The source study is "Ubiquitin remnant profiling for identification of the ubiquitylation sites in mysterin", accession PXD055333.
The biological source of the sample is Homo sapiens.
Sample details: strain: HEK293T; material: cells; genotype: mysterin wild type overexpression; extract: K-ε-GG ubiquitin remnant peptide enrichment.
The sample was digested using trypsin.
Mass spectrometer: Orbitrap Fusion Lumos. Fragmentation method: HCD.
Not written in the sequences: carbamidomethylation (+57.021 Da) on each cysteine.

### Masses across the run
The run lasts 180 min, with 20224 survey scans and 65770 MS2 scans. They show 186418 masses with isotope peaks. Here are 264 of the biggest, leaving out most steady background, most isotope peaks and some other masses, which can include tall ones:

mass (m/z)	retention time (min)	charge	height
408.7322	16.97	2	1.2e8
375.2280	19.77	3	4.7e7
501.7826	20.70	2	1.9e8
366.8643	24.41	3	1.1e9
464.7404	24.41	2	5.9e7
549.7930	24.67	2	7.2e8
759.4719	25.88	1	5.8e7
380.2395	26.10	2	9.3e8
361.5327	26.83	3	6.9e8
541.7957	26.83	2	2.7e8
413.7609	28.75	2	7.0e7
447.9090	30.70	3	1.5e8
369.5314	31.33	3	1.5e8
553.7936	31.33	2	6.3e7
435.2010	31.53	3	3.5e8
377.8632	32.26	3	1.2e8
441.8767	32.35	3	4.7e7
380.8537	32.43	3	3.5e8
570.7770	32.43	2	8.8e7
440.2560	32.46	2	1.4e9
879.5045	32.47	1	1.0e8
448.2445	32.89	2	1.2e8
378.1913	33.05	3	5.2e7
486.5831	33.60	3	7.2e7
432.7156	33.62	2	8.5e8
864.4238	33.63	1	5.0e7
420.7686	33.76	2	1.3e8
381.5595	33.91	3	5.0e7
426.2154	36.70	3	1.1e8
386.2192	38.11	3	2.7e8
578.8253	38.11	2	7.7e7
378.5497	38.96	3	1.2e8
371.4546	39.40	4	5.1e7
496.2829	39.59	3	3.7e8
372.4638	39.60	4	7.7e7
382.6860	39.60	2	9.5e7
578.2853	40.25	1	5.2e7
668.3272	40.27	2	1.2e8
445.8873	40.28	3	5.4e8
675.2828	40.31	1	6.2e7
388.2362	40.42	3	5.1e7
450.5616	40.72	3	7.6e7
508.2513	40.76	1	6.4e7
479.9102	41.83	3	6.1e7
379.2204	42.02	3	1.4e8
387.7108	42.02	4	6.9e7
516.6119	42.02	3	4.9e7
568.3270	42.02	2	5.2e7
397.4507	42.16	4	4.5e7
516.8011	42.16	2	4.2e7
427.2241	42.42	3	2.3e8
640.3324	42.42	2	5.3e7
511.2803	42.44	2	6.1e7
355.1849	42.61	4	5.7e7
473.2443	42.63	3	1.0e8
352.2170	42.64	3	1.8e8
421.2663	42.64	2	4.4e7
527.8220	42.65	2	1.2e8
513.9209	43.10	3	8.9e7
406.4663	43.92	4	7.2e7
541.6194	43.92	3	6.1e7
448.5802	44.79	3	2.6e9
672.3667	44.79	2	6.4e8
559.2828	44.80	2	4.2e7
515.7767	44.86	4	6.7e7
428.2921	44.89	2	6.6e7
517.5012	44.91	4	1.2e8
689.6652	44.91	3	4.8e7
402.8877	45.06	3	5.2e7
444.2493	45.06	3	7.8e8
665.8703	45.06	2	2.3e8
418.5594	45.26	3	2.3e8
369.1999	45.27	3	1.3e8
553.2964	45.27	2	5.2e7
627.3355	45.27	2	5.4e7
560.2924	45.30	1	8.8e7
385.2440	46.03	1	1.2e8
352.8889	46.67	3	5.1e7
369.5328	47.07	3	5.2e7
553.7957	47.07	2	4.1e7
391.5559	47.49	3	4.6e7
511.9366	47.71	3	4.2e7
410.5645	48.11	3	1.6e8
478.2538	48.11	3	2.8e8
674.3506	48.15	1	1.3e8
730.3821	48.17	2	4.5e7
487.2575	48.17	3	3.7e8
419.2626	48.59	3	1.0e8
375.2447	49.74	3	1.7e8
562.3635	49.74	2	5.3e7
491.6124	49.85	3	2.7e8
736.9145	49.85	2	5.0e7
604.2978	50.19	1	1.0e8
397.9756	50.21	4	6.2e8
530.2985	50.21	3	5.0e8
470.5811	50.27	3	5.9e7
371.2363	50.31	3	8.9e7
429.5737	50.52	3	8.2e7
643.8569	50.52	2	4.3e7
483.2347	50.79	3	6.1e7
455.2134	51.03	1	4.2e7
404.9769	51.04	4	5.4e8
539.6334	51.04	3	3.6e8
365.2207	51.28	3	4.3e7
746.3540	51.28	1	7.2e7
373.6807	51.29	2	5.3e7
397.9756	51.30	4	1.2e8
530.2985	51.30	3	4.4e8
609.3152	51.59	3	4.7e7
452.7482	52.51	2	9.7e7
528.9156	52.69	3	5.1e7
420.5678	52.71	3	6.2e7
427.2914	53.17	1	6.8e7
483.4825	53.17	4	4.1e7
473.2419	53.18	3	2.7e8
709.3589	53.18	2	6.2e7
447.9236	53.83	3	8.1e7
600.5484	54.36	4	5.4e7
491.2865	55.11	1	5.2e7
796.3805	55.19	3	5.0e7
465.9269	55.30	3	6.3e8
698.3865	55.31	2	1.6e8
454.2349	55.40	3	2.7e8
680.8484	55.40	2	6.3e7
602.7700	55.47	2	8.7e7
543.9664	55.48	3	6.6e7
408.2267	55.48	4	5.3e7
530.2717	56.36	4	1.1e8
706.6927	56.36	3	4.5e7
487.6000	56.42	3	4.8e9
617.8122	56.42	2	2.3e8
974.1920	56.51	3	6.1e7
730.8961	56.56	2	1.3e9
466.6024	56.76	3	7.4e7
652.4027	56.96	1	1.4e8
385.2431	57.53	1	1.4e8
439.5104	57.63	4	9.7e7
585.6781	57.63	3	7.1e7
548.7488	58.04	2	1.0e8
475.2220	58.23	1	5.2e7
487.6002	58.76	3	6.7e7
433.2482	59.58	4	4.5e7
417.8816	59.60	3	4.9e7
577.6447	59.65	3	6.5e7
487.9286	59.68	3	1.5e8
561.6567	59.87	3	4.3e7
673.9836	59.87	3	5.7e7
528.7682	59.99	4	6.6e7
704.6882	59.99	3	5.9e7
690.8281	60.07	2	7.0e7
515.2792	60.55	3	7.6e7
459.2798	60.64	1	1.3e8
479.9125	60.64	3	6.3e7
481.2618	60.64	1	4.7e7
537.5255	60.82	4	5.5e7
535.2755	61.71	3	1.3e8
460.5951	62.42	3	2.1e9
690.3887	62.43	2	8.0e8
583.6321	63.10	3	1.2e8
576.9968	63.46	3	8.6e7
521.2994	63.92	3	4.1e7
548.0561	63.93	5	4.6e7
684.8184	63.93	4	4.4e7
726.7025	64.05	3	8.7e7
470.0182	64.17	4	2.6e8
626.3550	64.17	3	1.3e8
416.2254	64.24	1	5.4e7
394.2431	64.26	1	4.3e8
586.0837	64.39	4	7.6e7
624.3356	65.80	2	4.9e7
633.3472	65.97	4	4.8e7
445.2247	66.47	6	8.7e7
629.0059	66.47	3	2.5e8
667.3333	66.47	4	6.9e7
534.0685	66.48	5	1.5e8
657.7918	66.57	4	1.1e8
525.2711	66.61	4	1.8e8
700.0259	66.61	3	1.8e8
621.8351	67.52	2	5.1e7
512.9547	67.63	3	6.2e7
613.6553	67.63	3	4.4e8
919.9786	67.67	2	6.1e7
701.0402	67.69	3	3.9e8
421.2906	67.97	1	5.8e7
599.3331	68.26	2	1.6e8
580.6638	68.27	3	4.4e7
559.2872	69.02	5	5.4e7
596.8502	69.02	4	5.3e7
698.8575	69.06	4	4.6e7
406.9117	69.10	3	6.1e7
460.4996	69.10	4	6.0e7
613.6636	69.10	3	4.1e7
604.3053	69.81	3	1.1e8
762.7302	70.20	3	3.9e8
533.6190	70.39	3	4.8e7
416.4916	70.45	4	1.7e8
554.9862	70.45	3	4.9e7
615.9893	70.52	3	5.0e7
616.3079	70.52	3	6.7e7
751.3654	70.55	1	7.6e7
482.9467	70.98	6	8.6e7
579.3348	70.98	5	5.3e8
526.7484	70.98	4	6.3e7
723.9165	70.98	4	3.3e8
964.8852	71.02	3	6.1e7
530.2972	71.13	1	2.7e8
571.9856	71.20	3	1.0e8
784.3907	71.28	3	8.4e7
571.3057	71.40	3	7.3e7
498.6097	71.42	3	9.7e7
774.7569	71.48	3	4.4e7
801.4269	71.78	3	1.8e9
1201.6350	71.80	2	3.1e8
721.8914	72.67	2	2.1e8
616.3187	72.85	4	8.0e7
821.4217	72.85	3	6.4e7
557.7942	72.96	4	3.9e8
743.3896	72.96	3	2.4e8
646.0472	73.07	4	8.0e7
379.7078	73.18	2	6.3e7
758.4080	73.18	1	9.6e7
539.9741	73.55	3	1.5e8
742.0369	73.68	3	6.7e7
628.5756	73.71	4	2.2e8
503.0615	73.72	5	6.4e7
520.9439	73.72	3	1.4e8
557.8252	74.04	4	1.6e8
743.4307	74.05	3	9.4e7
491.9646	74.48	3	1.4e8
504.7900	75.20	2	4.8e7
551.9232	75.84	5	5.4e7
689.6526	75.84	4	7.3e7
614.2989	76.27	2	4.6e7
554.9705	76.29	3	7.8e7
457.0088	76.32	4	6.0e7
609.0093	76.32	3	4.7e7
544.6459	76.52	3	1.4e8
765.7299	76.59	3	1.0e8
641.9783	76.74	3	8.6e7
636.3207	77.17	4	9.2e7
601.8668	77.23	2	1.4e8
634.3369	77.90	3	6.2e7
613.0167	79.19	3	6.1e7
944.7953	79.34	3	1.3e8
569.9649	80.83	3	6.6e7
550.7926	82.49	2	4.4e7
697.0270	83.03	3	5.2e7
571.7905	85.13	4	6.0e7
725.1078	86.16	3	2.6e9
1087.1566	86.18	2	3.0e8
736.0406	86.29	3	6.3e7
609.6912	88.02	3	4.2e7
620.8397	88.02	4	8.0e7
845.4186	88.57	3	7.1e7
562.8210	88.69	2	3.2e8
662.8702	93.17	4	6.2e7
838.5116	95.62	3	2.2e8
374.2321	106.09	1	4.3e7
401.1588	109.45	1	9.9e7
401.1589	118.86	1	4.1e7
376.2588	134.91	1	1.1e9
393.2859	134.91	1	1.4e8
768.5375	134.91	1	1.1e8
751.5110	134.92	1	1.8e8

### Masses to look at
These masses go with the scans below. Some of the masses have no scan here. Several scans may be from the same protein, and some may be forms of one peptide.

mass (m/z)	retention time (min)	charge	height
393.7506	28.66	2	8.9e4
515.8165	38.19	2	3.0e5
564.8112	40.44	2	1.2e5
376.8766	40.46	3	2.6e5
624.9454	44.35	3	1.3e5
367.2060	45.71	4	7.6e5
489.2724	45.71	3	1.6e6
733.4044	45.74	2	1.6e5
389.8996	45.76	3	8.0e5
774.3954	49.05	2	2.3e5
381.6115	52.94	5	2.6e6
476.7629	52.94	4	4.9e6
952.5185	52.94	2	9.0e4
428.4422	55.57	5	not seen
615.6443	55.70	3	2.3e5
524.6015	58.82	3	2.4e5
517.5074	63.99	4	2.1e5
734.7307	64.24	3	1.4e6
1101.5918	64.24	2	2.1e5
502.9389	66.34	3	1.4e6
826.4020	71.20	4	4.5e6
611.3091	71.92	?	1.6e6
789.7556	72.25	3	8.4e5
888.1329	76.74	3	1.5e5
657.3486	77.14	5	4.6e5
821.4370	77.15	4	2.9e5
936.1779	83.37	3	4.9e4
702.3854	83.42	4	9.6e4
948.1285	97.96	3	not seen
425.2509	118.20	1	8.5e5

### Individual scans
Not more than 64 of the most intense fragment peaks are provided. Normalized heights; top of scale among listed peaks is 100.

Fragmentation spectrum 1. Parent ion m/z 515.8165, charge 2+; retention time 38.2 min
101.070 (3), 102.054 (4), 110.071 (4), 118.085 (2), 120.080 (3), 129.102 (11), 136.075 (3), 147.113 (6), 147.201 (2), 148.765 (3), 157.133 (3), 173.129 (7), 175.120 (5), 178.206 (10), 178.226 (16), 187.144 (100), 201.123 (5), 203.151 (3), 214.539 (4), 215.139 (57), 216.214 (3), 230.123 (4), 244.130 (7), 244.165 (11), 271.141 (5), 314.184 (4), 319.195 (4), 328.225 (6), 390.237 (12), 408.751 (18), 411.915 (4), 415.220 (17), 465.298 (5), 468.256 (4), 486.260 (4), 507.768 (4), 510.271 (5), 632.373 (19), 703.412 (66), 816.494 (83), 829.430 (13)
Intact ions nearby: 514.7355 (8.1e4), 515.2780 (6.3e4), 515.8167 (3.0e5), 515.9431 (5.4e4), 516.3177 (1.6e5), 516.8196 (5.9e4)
Rank 1: TLIAK[GG]ATAK - 99%
What each peak is:
101.070 3 ?
102.054 4 ?
110.071 4 ?
118.085 2 ?
120.080 3 ?
129.102 11 y_1-H2O
136.075 3 ?
147.113 6 y_1
147.201 2 ?
148.765 3 ?
157.133 3 ?
173.129 7 ?
175.120 5 ?
178.206 10 ?
178.226 16 ?
187.144 100 a_2
201.123 5 y_2-NH3
203.151 3 ?
214.539 4 ?
215.139 57 b_2
216.214 3 ?
230.123 4 ?
244.130 7 ATA internal
244.165 11 ?
271.141 5 ?
314.184 4 AK[GG] internal
319.195 4 y_3
328.225 6 b_3
390.237 12 y_4
408.751 18 y_7 2+
411.915 4 ?
415.220 17 ?
465.298 5 y_8 2+
468.256 4 ?
486.260 4 ?
507.768 4 ?
510.271 5 ?
632.373 19 y_5
703.412 66 y_6
816.494 83 y_7
829.430 13 ?

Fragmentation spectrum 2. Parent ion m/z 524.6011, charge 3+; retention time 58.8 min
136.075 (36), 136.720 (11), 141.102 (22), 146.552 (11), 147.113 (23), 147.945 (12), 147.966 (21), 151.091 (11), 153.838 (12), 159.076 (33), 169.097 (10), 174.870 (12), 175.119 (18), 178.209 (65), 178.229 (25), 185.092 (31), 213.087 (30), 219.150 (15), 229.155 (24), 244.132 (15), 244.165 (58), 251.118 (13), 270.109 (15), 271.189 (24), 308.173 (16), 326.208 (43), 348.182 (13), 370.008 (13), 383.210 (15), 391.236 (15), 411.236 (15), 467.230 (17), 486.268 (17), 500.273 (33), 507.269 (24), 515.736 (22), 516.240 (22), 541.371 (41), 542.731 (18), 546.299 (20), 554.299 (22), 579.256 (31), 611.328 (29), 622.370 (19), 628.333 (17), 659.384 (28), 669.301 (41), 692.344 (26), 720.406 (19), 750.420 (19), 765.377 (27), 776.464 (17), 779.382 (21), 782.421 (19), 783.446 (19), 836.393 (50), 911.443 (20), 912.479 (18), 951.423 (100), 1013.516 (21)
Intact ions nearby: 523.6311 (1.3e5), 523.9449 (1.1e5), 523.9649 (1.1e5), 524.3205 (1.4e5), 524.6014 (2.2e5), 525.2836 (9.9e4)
Rank 1: SAASK[GG]TMNIYFPK - 99%
What each peak is:
136.075 36 immonium Y
136.720 11 ?
141.102 22 ?
146.552 11 ?
147.113 23 y_1
147.945 12 ?
147.966 21 ?
151.091 11 ?
153.838 12 ?
159.076 33 b_2
169.097 10 ?
174.870 12 ?
175.119 18 ?
178.209 65 ?
178.229 25 ?
185.092 31 ?
213.087 30 ?
219.150 15 ?
229.155 24 ?
244.132 15 ?
244.165 58 y_2
251.118 13 ?
270.109 15 ?
271.189 24 ?
308.173 16 ?
326.208 43 ?
348.182 13 ?
370.008 13 ?
383.210 15 ?
391.236 15 y_3
411.236 15 ?
467.230 17 ?
486.268 17 ?
500.273 33 ?
507.269 24 y_8 2+
515.736 22 ?
516.240 22 ?
541.371 41 ?
542.731 18 ?
546.299 20 ?
554.299 22 y_4
579.256 31 ?
611.328 29 ?
622.370 19 ?
628.333 17 y_9 2+
659.384 28 ?
669.301 41 ?
692.344 26 ?
720.406 19 ?
750.420 19 ?
765.377 27 ?
776.464 17 ?
779.382 21 ?
782.421 19 ?
783.446 19 ?
836.393 50 ?
911.443 20 ?
912.479 18 y_7
951.423 100 ?
1013.516 21 y_8

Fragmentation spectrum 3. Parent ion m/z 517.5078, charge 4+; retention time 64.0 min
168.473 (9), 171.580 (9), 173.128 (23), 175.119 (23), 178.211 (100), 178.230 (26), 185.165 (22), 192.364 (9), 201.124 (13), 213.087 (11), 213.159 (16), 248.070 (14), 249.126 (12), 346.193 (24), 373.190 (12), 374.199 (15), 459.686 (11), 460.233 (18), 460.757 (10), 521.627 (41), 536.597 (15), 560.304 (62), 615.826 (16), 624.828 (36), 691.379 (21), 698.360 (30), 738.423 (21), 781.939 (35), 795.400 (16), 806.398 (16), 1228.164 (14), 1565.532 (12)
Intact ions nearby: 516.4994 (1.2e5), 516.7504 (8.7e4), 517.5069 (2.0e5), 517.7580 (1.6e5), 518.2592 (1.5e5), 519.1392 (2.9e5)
Rank 1: LVCSPDFESLLDHK[GG]HR - 99%
What each peak is:
168.473 9 ?
171.580 9 ?
173.128 23 SL-CO internal
175.119 23 y_1
178.211 100 ?
178.230 26 ?
185.165 22 a_2
192.364 9 ?
201.124 13 SL internal
213.087 11 PD internal
213.159 16 b_2
248.070 14 CS internal
249.126 12 ?
346.193 24 y_4 2+
373.190 12 b_3
374.199 15 ?
459.686 11 ?
460.233 18 ?
460.757 10 ?
521.627 41 ?
536.597 15 y_12 3+
560.304 62 y_8 2+
615.826 16 y_9-H2O 2+
624.828 36 y_9 2+
691.379 21 y_4
698.360 30 y_10 2+
738.423 21 ?
781.939 35 ?
795.400 16 y_12-H2O 2+
806.398 16 y_5
1228.164 14 ?
1565.532 12 ?

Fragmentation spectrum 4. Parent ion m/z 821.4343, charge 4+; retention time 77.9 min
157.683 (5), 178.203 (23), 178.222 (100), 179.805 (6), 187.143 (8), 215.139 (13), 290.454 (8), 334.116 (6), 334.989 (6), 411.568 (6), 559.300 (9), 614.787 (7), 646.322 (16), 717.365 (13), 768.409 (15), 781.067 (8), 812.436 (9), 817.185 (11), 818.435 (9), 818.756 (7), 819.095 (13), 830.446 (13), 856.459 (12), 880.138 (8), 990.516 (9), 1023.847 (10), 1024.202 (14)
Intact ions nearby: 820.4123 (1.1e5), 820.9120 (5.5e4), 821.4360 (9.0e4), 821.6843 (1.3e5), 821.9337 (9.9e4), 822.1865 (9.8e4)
Rank 1: TIVHESERLEALK[GG]HALHCTILASAGQQR - 60%
What each peak is:
157.683 5 ?
178.203 23 ?
178.222 100 ?
179.805 6 ?
187.143 8 a_2
215.139 13 b_2
290.454 8 ?
334.116 6 ?
334.989 6 ?
411.568 6 ?
559.300 9 y_5
614.787 7 ?
646.322 16 y_6
717.365 13 y_7
768.409 15 ?
781.067 8 ?
812.436 9 y_8-H2O
817.185 11 precursor-NH3 4+
818.435 9 b_20 3+
818.756 7 ?
819.095 13 ?
830.446 13 y_8
856.459 12 ?
880.138 8 ?
990.516 9 y_25 3+
1023.847 10 ?
1024.202 14 ?

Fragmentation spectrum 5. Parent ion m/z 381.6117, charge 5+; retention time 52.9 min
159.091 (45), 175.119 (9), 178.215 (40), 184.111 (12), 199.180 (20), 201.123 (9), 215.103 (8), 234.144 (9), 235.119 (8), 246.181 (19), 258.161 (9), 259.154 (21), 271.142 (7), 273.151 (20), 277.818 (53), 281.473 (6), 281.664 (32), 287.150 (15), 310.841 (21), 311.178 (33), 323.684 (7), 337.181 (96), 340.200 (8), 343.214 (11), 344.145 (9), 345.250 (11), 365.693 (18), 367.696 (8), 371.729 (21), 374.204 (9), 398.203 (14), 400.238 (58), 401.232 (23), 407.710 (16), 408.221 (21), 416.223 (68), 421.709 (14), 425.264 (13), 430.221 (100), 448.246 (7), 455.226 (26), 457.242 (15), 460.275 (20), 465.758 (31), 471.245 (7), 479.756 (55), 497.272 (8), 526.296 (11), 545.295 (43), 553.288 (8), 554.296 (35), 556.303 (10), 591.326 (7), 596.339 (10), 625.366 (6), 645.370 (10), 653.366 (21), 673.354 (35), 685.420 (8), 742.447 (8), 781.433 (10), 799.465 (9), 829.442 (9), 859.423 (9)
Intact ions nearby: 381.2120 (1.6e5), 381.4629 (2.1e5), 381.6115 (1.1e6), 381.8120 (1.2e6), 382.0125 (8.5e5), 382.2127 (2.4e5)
Rank 1: LFLEMLEAKVGQEQLR - 90%
What each peak is:
159.091 45 ?
175.119 9 y_1
178.215 40 ?
184.111 12 ?
199.180 20 ?
201.123 9 ?
215.103 8 ?
234.144 9 ?
235.119 8 ?
246.181 19 ?
258.161 9 ?
259.154 21 ?
271.142 7 ?
273.151 20 y_4 2+
277.818 53 ?
281.473 6 ?
281.664 32 ?
287.150 15 ?
310.841 21 ?
311.178 33 ?
323.684 7 ?
337.181 96 y_5 2+
340.200 8 ?
343.214 11 ?
344.145 9 ?
345.250 11 ?
365.693 18 y_6 2+
367.696 8 ?
371.729 21 ?
374.204 9 ?
398.203 14 ?
400.238 58 ?
401.232 23 ?
407.710 16 ?
408.221 21 ?
416.223 68 ?
421.709 14 ?
425.264 13 ?
430.221 100 ?
448.246 7 ?
455.226 26 ?
457.242 15 ?
460.275 20 ?
465.758 31 ?
471.245 7 ?
479.756 55 ?
497.272 8 ?
526.296 11 ?
545.295 43 y_4
553.288 8 ?
554.296 35 ?
556.303 10 ?
591.326 7 ?
596.339 10 ?
625.366 6 ?
645.370 10 ?
653.366 21 ?
673.354 35 y_5
685.420 8 ?
742.447 8 ?
781.433 10 ?
799.465 9 ?
829.442 9 y_7
859.423 9 ?

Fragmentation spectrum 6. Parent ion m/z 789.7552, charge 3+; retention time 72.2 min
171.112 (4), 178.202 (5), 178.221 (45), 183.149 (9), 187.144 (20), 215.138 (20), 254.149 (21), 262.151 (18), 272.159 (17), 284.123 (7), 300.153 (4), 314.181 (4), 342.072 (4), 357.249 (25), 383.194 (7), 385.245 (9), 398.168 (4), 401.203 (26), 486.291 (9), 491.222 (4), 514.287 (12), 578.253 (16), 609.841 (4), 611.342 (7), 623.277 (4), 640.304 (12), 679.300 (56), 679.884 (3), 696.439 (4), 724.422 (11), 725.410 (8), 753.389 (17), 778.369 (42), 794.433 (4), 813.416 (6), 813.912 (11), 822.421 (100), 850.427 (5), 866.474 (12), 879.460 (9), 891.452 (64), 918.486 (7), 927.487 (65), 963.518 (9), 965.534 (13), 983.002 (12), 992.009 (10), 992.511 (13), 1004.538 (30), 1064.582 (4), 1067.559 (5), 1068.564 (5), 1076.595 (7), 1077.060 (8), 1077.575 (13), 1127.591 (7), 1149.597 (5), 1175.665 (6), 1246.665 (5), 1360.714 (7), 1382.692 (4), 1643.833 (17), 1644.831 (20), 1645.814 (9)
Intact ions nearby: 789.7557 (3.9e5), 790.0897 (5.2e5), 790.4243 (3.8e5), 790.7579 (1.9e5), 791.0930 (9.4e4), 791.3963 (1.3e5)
Rank 1: ITGIEPLPGENK[GG]ILVTSNDSR - 99%
What each peak is:
171.112 4 GI internal
178.202 5 ?
178.221 45 ?
183.149 9 ?
187.144 20 a_2
215.138 20 b_2
254.149 21 b_3-H2O
262.151 18 y_2
272.159 17 b_3
284.123 7 PGE internal
300.153 4 GIE internal
314.181 4 ?
342.072 4 ?
357.249 25 a_4
383.194 7 ?
385.245 9 b_4
398.168 4 PGEN internal
401.203 26 TGIE internal
486.291 9 a_5
491.222 4 y_4
514.287 12 b_5
578.253 16 y_5
609.841 4 ?
611.342 7 b_6
623.277 4 ?
640.304 12 PGENK[GG] internal
679.300 56 y_6
679.884 3 ?
696.439 4 ?
724.422 11 b_7
725.410 8 ?
753.389 17 PGENK[GG]I internal
778.369 42 y_7
794.433 4 ?
813.416 6 y_14-H2O 2+
813.912 11 y_14-NH3 2+
822.421 100 y_14 2+
850.427 5 ?
866.474 12 ?
879.460 9 ?
891.452 64 y_8
918.486 7 y_16-H2O 2+
927.487 65 y_16 2+
963.518 9 ?
965.534 13 ?
983.002 12 y_17-H2O 2+
992.009 10 y_17 2+
992.511 13 y_17 2+ isotope
1004.538 30 y_9
1064.582 4 ?
1067.559 5 ?
1068.564 5 ?
1076.595 7 ?
1077.060 8 y_19 2+
1077.575 13 ?
1127.591 7 y_20 2+
1149.597 5 ?
1175.665 6 ?
1246.665 5 y_10
1360.714 7 y_11
1382.692 4 ?
1643.833 17 y_14
1644.831 20 y_14 isotope
1645.814 9 ?

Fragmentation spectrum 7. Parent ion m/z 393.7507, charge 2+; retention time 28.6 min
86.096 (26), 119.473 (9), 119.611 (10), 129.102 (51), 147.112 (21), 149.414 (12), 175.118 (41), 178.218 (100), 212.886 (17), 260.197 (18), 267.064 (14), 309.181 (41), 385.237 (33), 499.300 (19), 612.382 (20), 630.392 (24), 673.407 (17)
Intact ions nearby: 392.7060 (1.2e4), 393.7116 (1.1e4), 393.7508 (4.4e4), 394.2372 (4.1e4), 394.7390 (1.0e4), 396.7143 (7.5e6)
Rank 1: not identified

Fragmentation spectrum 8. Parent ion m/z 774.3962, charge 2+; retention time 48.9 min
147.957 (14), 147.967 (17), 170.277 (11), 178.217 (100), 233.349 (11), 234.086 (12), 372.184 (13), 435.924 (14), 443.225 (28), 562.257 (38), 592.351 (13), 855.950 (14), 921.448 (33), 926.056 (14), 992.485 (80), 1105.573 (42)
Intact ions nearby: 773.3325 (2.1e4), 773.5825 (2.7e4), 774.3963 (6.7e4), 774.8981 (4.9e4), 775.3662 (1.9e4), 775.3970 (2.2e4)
Rank 1: AEK[GG]IASQMITEGR - 90%
What each peak is:
147.957 14 ?
147.967 17 ?
170.277 11 ?
178.217 100 ?
233.349 11 ?
234.086 12 ?
372.184 13 ?
435.924 14 ?
443.225 28 b_3
562.257 38 ?
592.351 13 ?
855.950 14 ?
921.448 33 y_8
926.056 14 ?
992.485 80 y_9
1105.573 42 y_10

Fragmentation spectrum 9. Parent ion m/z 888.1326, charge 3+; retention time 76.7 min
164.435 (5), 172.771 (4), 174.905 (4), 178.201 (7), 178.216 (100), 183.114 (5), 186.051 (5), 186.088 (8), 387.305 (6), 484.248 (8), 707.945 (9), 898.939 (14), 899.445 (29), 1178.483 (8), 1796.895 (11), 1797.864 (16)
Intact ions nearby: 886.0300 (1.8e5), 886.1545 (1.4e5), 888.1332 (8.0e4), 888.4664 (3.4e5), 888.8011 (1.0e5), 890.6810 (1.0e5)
Rank 1: NAAQVLVGIPLETGQK[GG]QYNVDYK - 50% or NAAQVLVGIPLETGQKQYNVDYK[GG] - 10%
What each peak is for the leading candidate:
164.435 5 ?
172.771 4 ?
174.905 4 ?
178.201 7 ?
178.216 100 ?
183.114 5 ?
186.051 5 ?
186.088 8 b_2
387.305 6 ?
484.248 8 b_5
707.945 9 ?
898.939 14 y_14 2+
899.445 29 y_14 2+ isotope
1178.483 8 ?
1796.895 11 y_14
1797.864 16 ?

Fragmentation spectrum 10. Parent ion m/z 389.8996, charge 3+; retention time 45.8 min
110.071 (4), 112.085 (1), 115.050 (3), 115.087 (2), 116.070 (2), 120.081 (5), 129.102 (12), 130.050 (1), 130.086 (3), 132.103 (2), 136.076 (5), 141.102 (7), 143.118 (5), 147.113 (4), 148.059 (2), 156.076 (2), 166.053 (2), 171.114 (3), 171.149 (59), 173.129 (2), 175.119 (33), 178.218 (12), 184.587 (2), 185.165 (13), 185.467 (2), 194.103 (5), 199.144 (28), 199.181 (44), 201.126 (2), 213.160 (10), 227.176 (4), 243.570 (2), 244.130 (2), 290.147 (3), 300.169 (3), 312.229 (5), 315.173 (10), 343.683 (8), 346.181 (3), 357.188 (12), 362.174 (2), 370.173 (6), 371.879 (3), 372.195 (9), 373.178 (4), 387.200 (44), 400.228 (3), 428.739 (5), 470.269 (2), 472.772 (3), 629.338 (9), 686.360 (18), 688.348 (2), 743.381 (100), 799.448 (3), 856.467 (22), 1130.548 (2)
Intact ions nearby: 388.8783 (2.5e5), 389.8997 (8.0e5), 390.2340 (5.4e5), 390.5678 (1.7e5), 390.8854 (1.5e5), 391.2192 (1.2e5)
Rank 1: VVLIGGK[GG]PDR - 99%
What each peak is:
110.071 4 ?
112.085 1 ?
115.050 3 GG internal
115.087 2 ?
116.070 2 ?
120.081 5 ?
129.102 12 ?
130.050 1 ?
130.086 3 ?
132.103 2 ?
136.076 5 ?
141.102 7 ?
143.118 5 IG-CO internal
147.113 4 ?
148.059 2 ?
156.076 2 ?
166.053 2 ?
171.114 3 IG internal
171.149 59 a_2
173.129 2 ?
175.119 33 y_1
178.218 12 ?
184.587 2 ?
185.165 13 VL-CO internal
185.467 2 ?
194.103 5 y_3 2+
199.144 28 b_2
199.181 44 LI-CO internal
201.126 2 ?
213.160 10 VL internal
227.176 4 LI internal
243.570 2 ?
244.130 2 ?
290.147 3 y_2
300.169 3 GK[GG] internal
312.229 5 b_3
315.173 10 y_4 2+
343.683 8 y_5 2+
346.181 3 ?
357.188 12 GGK[GG] internal
362.174 2 ?
370.173 6 y_3-NH3
371.879 3 ?
372.195 9 y_6 2+
373.178 4 ?
387.200 44 y_3
400.228 3 ?
428.739 5 y_7 2+
470.269 2 IGGK[GG] internal
472.772 3 ?
629.338 9 y_4
686.360 18 y_5
688.348 2 ?
743.381 100 y_6
799.448 3 ?
856.467 22 y_7
1130.548 2 ?

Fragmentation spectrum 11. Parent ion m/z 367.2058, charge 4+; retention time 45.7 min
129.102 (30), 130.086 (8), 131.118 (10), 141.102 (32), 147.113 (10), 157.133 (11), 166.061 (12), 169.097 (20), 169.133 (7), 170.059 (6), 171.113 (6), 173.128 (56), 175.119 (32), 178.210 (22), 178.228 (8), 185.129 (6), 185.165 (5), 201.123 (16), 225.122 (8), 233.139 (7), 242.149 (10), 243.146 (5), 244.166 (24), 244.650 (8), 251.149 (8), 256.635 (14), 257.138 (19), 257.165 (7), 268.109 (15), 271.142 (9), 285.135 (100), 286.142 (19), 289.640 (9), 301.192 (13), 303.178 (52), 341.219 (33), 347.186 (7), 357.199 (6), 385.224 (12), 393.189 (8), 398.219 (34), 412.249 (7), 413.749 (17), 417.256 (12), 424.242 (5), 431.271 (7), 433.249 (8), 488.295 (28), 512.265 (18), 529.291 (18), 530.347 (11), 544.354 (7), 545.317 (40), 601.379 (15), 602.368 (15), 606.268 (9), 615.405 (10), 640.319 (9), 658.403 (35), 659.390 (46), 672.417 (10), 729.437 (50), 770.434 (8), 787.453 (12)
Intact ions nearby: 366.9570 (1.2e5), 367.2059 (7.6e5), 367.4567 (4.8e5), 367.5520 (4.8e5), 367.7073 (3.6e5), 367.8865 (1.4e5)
Rank 1: FHINQPALK[GG]QR - 99%
What each peak is:
129.102 30 ?
130.086 8 ?
131.118 10 ?
141.102 32 ?
147.113 10 ?
157.133 11 ?
166.061 12 ?
169.097 20 ?
169.133 7 ?
170.059 6 ?
171.113 6 ?
173.128 56 ?
175.119 32 y_1
178.210 22 ?
178.228 8 ?
185.129 6 ?
185.165 5 ?
201.123 16 ?
225.122 8 ?
233.139 7 ?
242.149 10 ?
243.146 5 ?
244.166 24 ?
244.650 8 ?
251.149 8 ?
256.635 14 b_4 2+
257.138 19 a_2
257.165 7 ?
268.109 15 ?
271.142 9 ?
285.135 100 b_2
286.142 19 ?
289.640 9 ?
301.192 13 ?
303.178 52 y_2
341.219 33 ?
347.186 7 ?
357.199 6 ?
385.224 12 ?
393.189 8 ?
398.219 34 b_3
412.249 7 ?
413.749 17 y_6 2+
417.256 12 ?
424.242 5 ?
431.271 7 ?
433.249 8 ?
488.295 28 ?
512.265 18 b_4
529.291 18 ?
530.347 11 ?
544.354 7 ?
545.317 40 y_3
601.379 15 ?
602.368 15 ?
606.268 9 ?
615.405 10 ?
640.319 9 b_5
658.403 35 y_4
659.390 46 ?
672.417 10 ?
729.437 50 y_5
770.434 8 ?
787.453 12 ?

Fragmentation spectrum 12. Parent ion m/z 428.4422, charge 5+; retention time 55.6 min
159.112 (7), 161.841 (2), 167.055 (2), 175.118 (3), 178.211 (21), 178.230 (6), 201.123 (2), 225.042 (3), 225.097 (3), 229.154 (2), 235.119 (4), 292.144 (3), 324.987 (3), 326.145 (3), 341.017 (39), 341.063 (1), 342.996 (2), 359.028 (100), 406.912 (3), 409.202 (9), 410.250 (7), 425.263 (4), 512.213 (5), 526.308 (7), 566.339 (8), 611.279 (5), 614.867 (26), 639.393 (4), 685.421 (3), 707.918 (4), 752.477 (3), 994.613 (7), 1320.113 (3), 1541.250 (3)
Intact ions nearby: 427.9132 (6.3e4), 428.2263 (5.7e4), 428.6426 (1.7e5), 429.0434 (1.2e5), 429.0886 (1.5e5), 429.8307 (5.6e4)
Rank 1: TSHGEVISVPHK[GG]IITHLR - 99%
What each peak is:
159.112 7 ?
161.841 2 ?
167.055 2 ?
175.118 3 y_1
178.211 21 ?
178.230 6 ?
201.123 2 ?
225.042 3 ?
225.097 3 ?
229.154 2 ?
235.119 4 ?
292.144 3 ?
324.987 3 ?
326.145 3 b_3
341.017 39 ?
341.063 1 ?
342.996 2 ?
359.028 100 ?
406.912 3 ?
409.202 9 ?
410.250 7 y_9 3+
425.263 4 y_3
512.213 5 b_5
526.308 7 y_4
566.339 8 y_8 2+
611.279 5 b_6
614.867 26 y_9 2+
639.393 4 y_5
685.421 3 ?
707.918 4 y_11 2+
752.477 3 y_6
994.613 7 y_7
1320.113 3 ?
1541.250 3 ?

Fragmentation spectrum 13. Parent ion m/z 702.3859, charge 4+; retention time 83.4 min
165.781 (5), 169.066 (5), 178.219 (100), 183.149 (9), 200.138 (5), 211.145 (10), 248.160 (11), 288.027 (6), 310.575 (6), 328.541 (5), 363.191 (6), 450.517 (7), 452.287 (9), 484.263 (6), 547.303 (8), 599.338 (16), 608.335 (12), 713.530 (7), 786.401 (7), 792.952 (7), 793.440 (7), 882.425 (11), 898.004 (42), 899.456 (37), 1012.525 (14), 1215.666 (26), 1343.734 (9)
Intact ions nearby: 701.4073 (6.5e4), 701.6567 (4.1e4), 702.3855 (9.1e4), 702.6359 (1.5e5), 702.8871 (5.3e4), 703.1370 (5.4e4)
Rank 1: GLDKLEENLPILQQPTEK[GG]VLADTK - 90%
What each peak is:
165.781 5 ?
169.066 5 ?
178.219 100 ?
183.149 9 LP-CO internal
200.138 5 ?
211.145 10 LP internal
248.160 11 y_2
288.027 6 ?
310.575 6 ?
328.541 5 ?
363.191 6 y_3
450.517 7 ?
452.287 9 PILQ internal
484.263 6 ?
547.303 8 y_5
599.338 16 y_10-H2O 2+
608.335 12 y_10 2+
713.530 7 ?
786.401 7 ?
792.952 7 ?
793.440 7 ?
882.425 11 b_8-NH3
898.004 42 y_15 2+
899.456 37 b_8
1012.525 14 b_9
1215.666 26 y_10
1343.734 9 y_11

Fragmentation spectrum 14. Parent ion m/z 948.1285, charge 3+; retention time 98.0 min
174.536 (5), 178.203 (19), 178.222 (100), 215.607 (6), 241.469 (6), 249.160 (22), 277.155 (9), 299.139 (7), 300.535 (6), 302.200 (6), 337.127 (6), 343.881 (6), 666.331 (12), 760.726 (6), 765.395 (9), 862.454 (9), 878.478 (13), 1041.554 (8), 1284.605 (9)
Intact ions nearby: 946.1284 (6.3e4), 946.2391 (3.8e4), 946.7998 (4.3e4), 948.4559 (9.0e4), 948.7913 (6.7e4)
Rank 1: no confident match

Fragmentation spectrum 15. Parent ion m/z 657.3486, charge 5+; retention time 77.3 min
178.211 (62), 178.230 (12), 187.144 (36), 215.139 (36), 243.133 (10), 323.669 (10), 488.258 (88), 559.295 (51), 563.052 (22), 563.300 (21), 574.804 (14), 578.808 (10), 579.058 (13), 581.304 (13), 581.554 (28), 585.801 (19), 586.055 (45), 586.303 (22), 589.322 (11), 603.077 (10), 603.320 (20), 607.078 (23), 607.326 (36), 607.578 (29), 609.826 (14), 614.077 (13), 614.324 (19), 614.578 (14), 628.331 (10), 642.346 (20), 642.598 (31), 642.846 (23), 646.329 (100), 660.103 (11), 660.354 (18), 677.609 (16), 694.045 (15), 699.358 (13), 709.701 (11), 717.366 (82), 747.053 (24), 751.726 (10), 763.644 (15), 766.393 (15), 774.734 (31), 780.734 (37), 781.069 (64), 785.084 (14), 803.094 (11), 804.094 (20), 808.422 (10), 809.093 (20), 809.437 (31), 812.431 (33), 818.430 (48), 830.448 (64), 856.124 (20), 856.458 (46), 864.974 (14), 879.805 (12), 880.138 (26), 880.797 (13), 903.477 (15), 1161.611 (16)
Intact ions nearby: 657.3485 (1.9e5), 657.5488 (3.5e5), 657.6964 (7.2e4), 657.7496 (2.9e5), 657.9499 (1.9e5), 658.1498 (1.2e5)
Rank 1: TIVHESERLEALK[GG]HALHCTILASAGQQR - 90%
What each peak is:
178.211 62 ?
178.230 12 ?
187.144 36 a_2
215.139 36 b_2
243.133 10 LE internal
323.669 10 y_6 2+
488.258 88 y_4
559.295 51 y_5
563.052 22 ?
563.300 21 ?
574.804 14 ?
578.808 10 ?
579.058 13 ?
581.304 13 ?
581.554 28 ?
585.801 19 ?
586.055 45 ?
586.303 22 ?
589.322 11 ?
603.077 10 ?
603.320 20 ?
607.078 23 ?
607.326 36 ?
607.578 29 ?
609.826 14 ?
614.077 13 ?
614.324 19 ?
614.578 14 ?
628.331 10 ?
642.346 20 ?
642.598 31 ?
642.846 23 ?
646.329 100 y_6
660.103 11 ?
660.354 18 ?
677.609 16 ?
694.045 15 ?
699.358 13 y_7-H2O
709.701 11 ?
717.366 82 y_7
747.053 24 b_18 3+
751.726 10 ?
763.644 15 ?
766.393 15 ?
774.734 31 ?
780.734 37 b_19 3+
781.069 64 b_19 3+ isotope
785.084 14 ?
803.094 11 ?
804.094 20 ?
808.422 10 ?
809.093 20 ?
809.437 31 ?
812.431 33 y_8-H2O
818.430 48 b_20 3+
830.448 64 y_8
856.124 20 b_21 3+
856.458 46 b_21 3+ isotope
864.974 14 ?
879.805 12 b_22 3+
880.138 26 b_22 3+ isotope
880.797 13 ?
903.477 15 ?
1161.611 16 ?

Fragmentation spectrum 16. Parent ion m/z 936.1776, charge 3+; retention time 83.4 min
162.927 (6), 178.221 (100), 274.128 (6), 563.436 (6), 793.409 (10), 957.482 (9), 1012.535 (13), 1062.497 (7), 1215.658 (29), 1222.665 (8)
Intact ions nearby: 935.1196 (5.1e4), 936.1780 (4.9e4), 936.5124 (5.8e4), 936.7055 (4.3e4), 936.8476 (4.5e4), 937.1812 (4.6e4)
Rank 1: GLDKLEENLPILQQPTEK[GG]VLADTK - 55% or GLDKLEENLPILQQPTEKVLADTK[GG] - 5%
What each peak is for the leading candidate:
162.927 6 ?
178.221 100 ?
274.128 6 ?
563.436 6 ?
793.409 10 ?
957.482 9 ?
1012.535 13 b_9
1062.497 7 ?
1215.658 29 y_10
1222.665 8 b_11

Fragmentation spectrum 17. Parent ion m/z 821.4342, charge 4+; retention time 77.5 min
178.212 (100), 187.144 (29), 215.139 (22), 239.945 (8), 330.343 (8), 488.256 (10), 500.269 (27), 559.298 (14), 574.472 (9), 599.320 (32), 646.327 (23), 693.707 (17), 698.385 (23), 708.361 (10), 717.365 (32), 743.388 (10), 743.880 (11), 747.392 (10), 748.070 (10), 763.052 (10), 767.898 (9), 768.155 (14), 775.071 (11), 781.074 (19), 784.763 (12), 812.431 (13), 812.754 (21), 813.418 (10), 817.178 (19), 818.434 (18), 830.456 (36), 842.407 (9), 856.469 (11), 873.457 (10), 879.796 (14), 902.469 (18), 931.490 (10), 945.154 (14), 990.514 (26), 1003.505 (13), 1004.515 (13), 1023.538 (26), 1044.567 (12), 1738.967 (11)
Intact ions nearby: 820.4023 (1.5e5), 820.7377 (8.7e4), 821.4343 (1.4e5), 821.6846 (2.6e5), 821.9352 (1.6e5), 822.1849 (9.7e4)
The same neutral mass as scan 15, at another charge and at about the same time. The peaks in common include that scan's b_2, b_20 3+, b_22 3+, y_4, y_5, y_6, y_7 and y_8.
Rank 1: TIVHESERLEALK[GG]HALHCTILASAGQQR - 90%
What each peak is:
178.212 100 ?
187.144 29 a_2
215.139 22 b_2
239.945 8 ?
330.343 8 ?
488.256 10 y_4
500.269 27 ?
559.298 14 y_5
574.472 9 ?
599.320 32 ?
646.327 23 y_6
693.707 17 b_17 3+
698.385 23 ?
708.361 10 ?
717.365 32 y_7
743.388 10 ?
743.880 11 ?
747.392 10 ?
748.070 10 ?
763.052 10 ?
767.898 9 y_26 4+
768.155 14 y_26 4+ isotope
775.071 11 ?
781.074 19 ?
784.763 12 ?
812.431 13 y_8-H2O
812.754 21 ?
813.418 10 y_8-NH3
817.178 19 precursor-NH3 4+
818.434 18 b_20 3+
830.456 36 y_8
842.407 9 ?
856.469 11 ?
873.457 10 ?
879.796 14 b_22 3+
902.469 18 ?
931.490 10 ?
945.154 14 ?
990.514 26 y_25 3+
1003.505 13 ?
1004.515 13 ?
1023.538 26 y_26 3+
1044.567 12 y_10
1738.967 11 ?

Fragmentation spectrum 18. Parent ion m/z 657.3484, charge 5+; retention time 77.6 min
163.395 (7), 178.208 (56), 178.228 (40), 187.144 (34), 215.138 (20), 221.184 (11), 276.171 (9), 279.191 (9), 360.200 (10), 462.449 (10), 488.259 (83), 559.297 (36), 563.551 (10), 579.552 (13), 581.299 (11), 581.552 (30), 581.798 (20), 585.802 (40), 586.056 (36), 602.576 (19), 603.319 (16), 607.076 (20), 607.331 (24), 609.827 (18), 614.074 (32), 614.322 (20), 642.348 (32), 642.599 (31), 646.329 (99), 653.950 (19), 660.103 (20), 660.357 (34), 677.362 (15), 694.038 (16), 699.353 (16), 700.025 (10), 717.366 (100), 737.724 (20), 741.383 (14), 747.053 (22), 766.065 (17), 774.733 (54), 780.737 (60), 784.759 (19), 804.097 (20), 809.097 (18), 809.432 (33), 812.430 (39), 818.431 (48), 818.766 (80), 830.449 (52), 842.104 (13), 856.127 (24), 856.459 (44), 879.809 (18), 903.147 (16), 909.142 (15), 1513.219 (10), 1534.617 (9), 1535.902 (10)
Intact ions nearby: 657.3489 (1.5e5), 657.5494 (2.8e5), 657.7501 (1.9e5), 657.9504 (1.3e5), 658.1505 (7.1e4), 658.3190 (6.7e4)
The same precursor as scan 15 and at about the same time. Shared peaks include that scan's b_20 3+, b_21 3+, b_22 3+, y_4, y_5, y_6, y_7 and y_8.
Rank 1: TIVHESERLEALK[GG]HALHCTILASAGQQR - 90%
What each peak is:
163.395 7 ?
178.208 56 ?
178.228 40 ?
187.144 34 a_2
215.138 20 b_2
221.184 11 ?
276.171 9 ?
279.191 9 ?
360.200 10 ?
462.449 10 ?
488.259 83 y_4
559.297 36 y_5
563.551 10 ?
579.552 13 ?
581.299 11 ?
581.552 30 ?
581.798 20 ?
585.802 40 ?
586.056 36 ?
602.576 19 ?
603.319 16 ?
607.076 20 ?
607.331 24 ?
609.827 18 ?
614.074 32 ?
614.322 20 ?
642.348 32 ?
642.599 31 ?
646.329 99 y_6
653.950 19 precursor-NH3 5+
660.103 20 ?
660.357 34 ?
677.362 15 ?
694.038 16 ?
699.353 16 y_7-H2O
700.025 10 ?
717.366 100 y_7
737.724 20 ?
741.383 14 ?
747.053 22 b_18 3+
766.065 17 ?
774.733 54 ?
780.737 60 b_19 3+
784.759 19 ?
804.097 20 ?
809.097 18 ?
809.432 33 ?
812.430 39 ?
818.431 48 b_20 3+
818.766 80 b_20 3+ isotope
830.449 52 y_8
842.104 13 ?
856.127 24 b_21 3+
856.459 44 b_21 3+ isotope
879.809 18 b_22 3+
903.147 16 ?
909.142 15 ?
1513.219 10 ?
1534.617 9 ?
1535.902 10 ?

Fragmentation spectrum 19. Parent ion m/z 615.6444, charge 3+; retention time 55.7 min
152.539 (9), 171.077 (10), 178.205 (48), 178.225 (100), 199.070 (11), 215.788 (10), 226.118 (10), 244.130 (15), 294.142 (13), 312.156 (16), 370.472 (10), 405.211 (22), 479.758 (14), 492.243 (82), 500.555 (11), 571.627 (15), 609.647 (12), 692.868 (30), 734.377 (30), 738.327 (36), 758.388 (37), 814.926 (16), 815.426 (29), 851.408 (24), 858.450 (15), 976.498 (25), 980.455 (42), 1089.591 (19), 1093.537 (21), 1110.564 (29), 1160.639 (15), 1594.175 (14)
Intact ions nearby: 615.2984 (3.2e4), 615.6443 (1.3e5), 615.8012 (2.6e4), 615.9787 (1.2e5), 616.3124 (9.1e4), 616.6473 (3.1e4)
Rank 1: ESLMSHAIELK[GG]SGSNK - 99%
What each peak is:
152.539 9 ?
171.077 10 ?
178.205 48 ?
178.225 100 ?
199.070 11 b_2-H2O
215.788 10 ?
226.118 10 ?
244.130 15 y_2-NH3
294.142 13 ?
312.156 16 b_3-H2O
370.472 10 ?
405.211 22 y_4
479.758 14 y_8-H2O 2+
492.243 82 y_5
500.555 11 ?
571.627 15 ?
609.647 12 precursor-H2O 3+
692.868 30 y_12 2+
734.377 30 y_6
738.327 36 b_7-H2O
758.388 37 y_13 2+
814.926 16 y_14 2+
815.426 29 y_14 2+ isotope
851.408 24 b_8-H2O
858.450 15 y_15 2+
976.498 25 y_8
980.455 42 b_9-H2O
1089.591 19 y_9
1093.537 21 b_10-H2O
1110.564 29 ?
1160.639 15 y_10
1594.175 14 ?

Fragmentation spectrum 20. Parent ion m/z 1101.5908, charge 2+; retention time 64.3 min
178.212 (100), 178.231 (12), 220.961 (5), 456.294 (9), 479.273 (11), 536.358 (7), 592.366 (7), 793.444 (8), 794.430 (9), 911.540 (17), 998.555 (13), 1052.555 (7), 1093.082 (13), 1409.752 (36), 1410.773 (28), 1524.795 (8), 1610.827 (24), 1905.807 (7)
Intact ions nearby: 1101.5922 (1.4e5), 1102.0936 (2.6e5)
Rank 1: VHK[GG]ISNPWQSPSGTLPALR - 90%
What each peak is:
178.212 100 ?
178.231 12 ?
220.961 5 ?
456.294 9 y_4
479.273 11 b_3
536.358 7 ?
592.366 7 b_4
793.444 8 b_6
794.430 9 ?
911.540 17 y_9
998.555 13 y_10
1052.555 7 ?
1093.082 13 precursor-NH3 2+
1409.752 36 y_13
1410.773 28 ?
1524.795 8 ?
1610.827 24 y_15
1905.807 7 ?

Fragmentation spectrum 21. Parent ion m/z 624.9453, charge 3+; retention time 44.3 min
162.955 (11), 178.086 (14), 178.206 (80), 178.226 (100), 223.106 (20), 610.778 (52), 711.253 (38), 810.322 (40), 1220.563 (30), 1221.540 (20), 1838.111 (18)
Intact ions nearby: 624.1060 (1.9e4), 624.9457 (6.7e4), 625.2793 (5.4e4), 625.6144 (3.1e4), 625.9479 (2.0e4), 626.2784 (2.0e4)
Rank 1: YSSVSEPAK[GG]VSECCR - 60%
What each peak is:
162.955 11 ?
178.086 14 ?
178.206 80 ?
178.226 100 ?
223.106 20 a_2
610.778 52 y_9 2+
711.253 38 y_5
810.322 40 y_6
1220.563 30 y_9
1221.540 20 ?
1838.111 18 ?

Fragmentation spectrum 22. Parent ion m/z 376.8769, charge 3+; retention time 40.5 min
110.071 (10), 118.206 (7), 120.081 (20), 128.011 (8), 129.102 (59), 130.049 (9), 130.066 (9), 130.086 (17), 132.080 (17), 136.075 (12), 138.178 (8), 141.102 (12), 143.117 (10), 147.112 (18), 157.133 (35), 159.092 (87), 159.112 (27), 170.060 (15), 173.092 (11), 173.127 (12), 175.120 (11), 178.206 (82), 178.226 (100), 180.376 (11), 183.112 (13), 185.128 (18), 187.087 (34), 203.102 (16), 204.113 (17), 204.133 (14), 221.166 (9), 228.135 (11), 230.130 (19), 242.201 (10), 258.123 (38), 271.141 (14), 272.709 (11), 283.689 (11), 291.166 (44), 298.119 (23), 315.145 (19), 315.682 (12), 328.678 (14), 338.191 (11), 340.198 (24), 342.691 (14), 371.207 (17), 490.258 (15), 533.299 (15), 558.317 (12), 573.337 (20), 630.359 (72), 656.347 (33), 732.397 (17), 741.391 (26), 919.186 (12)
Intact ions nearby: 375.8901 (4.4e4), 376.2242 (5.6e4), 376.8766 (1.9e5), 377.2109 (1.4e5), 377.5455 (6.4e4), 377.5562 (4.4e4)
Rank 1: LAWQPK[GG]SGK - 99%
What each peak is:
110.071 10 ?
118.206 7 ?
120.081 20 ?
128.011 8 ?
129.102 59 y_1-H2O
130.049 9 ?
130.066 9 ?
130.086 17 y_1-NH3
132.080 17 ?
136.075 12 ?
138.178 8 ?
141.102 12 ?
143.117 10 ?
147.112 18 y_1
157.133 35 a_2
159.092 87 immonium W
159.112 27 ?
170.060 15 ?
173.092 11 ?
173.127 12 ?
175.120 11 ?
178.206 82 ?
178.226 100 ?
180.376 11 ?
183.112 13 ?
185.128 18 b_2
187.087 34 ?
203.102 16 ?
204.113 17 ?
204.133 14 y_2
221.166 9 ?
228.135 11 ?
230.130 19 ?
242.201 10 ?
258.123 38 ?
271.141 14 ?
272.709 11 ?
283.689 11 ?
291.166 44 y_3
298.119 23 ?
315.145 19 ?
315.682 12 y_5 2+
328.678 14 ?
338.191 11 ?
340.198 24 ?
342.691 14 ?
371.207 17 b_3
490.258 15 ?
533.299 15 y_4
558.317 12 ?
573.337 20 ?
630.359 72 y_5
656.347 33 ?
732.397 17 ?
741.391 26 y_6-NH3
919.186 12 ?

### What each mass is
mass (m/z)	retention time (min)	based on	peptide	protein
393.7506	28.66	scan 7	unknown	-
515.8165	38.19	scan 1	TLIAK[GG]ATAK	ATAD1
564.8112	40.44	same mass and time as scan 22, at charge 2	LAWQPK[GG]SGK	WDHD1
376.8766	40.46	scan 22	LAWQPK[GG]SGK	WDHD1
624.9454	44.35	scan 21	YSSVSEPAK[GG]VSECCR (uncertain)	PLAA, if the peptide is right
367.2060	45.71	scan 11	FHINQPALK[GG]QR	ATAD1
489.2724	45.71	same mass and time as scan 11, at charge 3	FHINQPALK[GG]QR	ATAD1
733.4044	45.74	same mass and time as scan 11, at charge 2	FHINQPALK[GG]QR	ATAD1
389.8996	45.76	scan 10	VVLIGGK[GG]PDR	HNRNPK
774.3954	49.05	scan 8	AEK[GG]IASQMITEGR	COPS4
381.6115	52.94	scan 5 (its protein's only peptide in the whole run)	LFLEMLEAKVGQEQLR	ESRRB (rests on one peptide)
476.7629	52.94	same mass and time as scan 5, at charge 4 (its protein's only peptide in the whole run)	LFLEMLEAKVGQEQLR	ESRRB (rests on one peptide)
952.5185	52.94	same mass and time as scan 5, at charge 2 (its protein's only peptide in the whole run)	LFLEMLEAKVGQEQLR	ESRRB (rests on one peptide)
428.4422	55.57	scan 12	TSHGEVISVPHK[GG]IITHLR	MTX1
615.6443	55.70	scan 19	ESLMSHAIELK[GG]SGSNK	PLAA
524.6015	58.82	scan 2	SAASK[GG]TMNIYFPK	PLAA
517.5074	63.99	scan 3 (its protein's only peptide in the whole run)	LVCSPDFESLLDHK[GG]HR	POLR3D (rests on one peptide)
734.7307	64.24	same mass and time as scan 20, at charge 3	VHK[GG]ISNPWQSPSGTLPALR	MTX1
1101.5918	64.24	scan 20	VHK[GG]ISNPWQSPSGTLPALR	MTX1
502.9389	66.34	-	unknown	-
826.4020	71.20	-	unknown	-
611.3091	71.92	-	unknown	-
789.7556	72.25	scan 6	ITGIEPLPGENK[GG]ILVTSNDSR	WDR44
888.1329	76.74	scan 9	NAAQVLVGIPLETGQK[GG]QYNVDYK (only a guess)	COPS4, if the peptide is right
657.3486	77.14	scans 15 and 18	TIVHESERLEALK[GG]HALHCTILASAGQQR	COPS4
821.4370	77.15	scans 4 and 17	TIVHESERLEALK[GG]HALHCTILASAGQQR	COPS4
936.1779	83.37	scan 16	GLDKLEENLPILQQPTEK[GG]VLADTK (uncertain)	PLIN3, if the peptide is right
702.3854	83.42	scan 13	GLDKLEENLPILQQPTEK[GG]VLADTK	PLIN3
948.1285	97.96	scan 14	unknown	-
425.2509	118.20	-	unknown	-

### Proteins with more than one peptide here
- Scans 1 and 11: 2 peptides of Outer mitochondrial transmembrane helix translocase (ATAD1, Q8NBU5). These scans cover residues 140-148 and 255-265 of its 361 residues.
- Scans 2 and 19: 2 peptides of Phospholipase A-2-activating protein (PLAA, Q9Y263). These scans cover residues 525-537 and 681-696 of its 795 residues. Scan 21 may belong here too.
- Scans 8, 15, 17 and 18: 2 peptides of COP9 signalosome complex subunit 4 (COPS4, Q9BT78). These scans cover residues 215-242 and 335-347 of its 406 residues. Scans 4 and 9 may belong here too.
- Scans 12 and 20: 2 peptides of Metaxin-1 (MTX1, Q13505). These scans cover residues 188-224 of its 466 residues.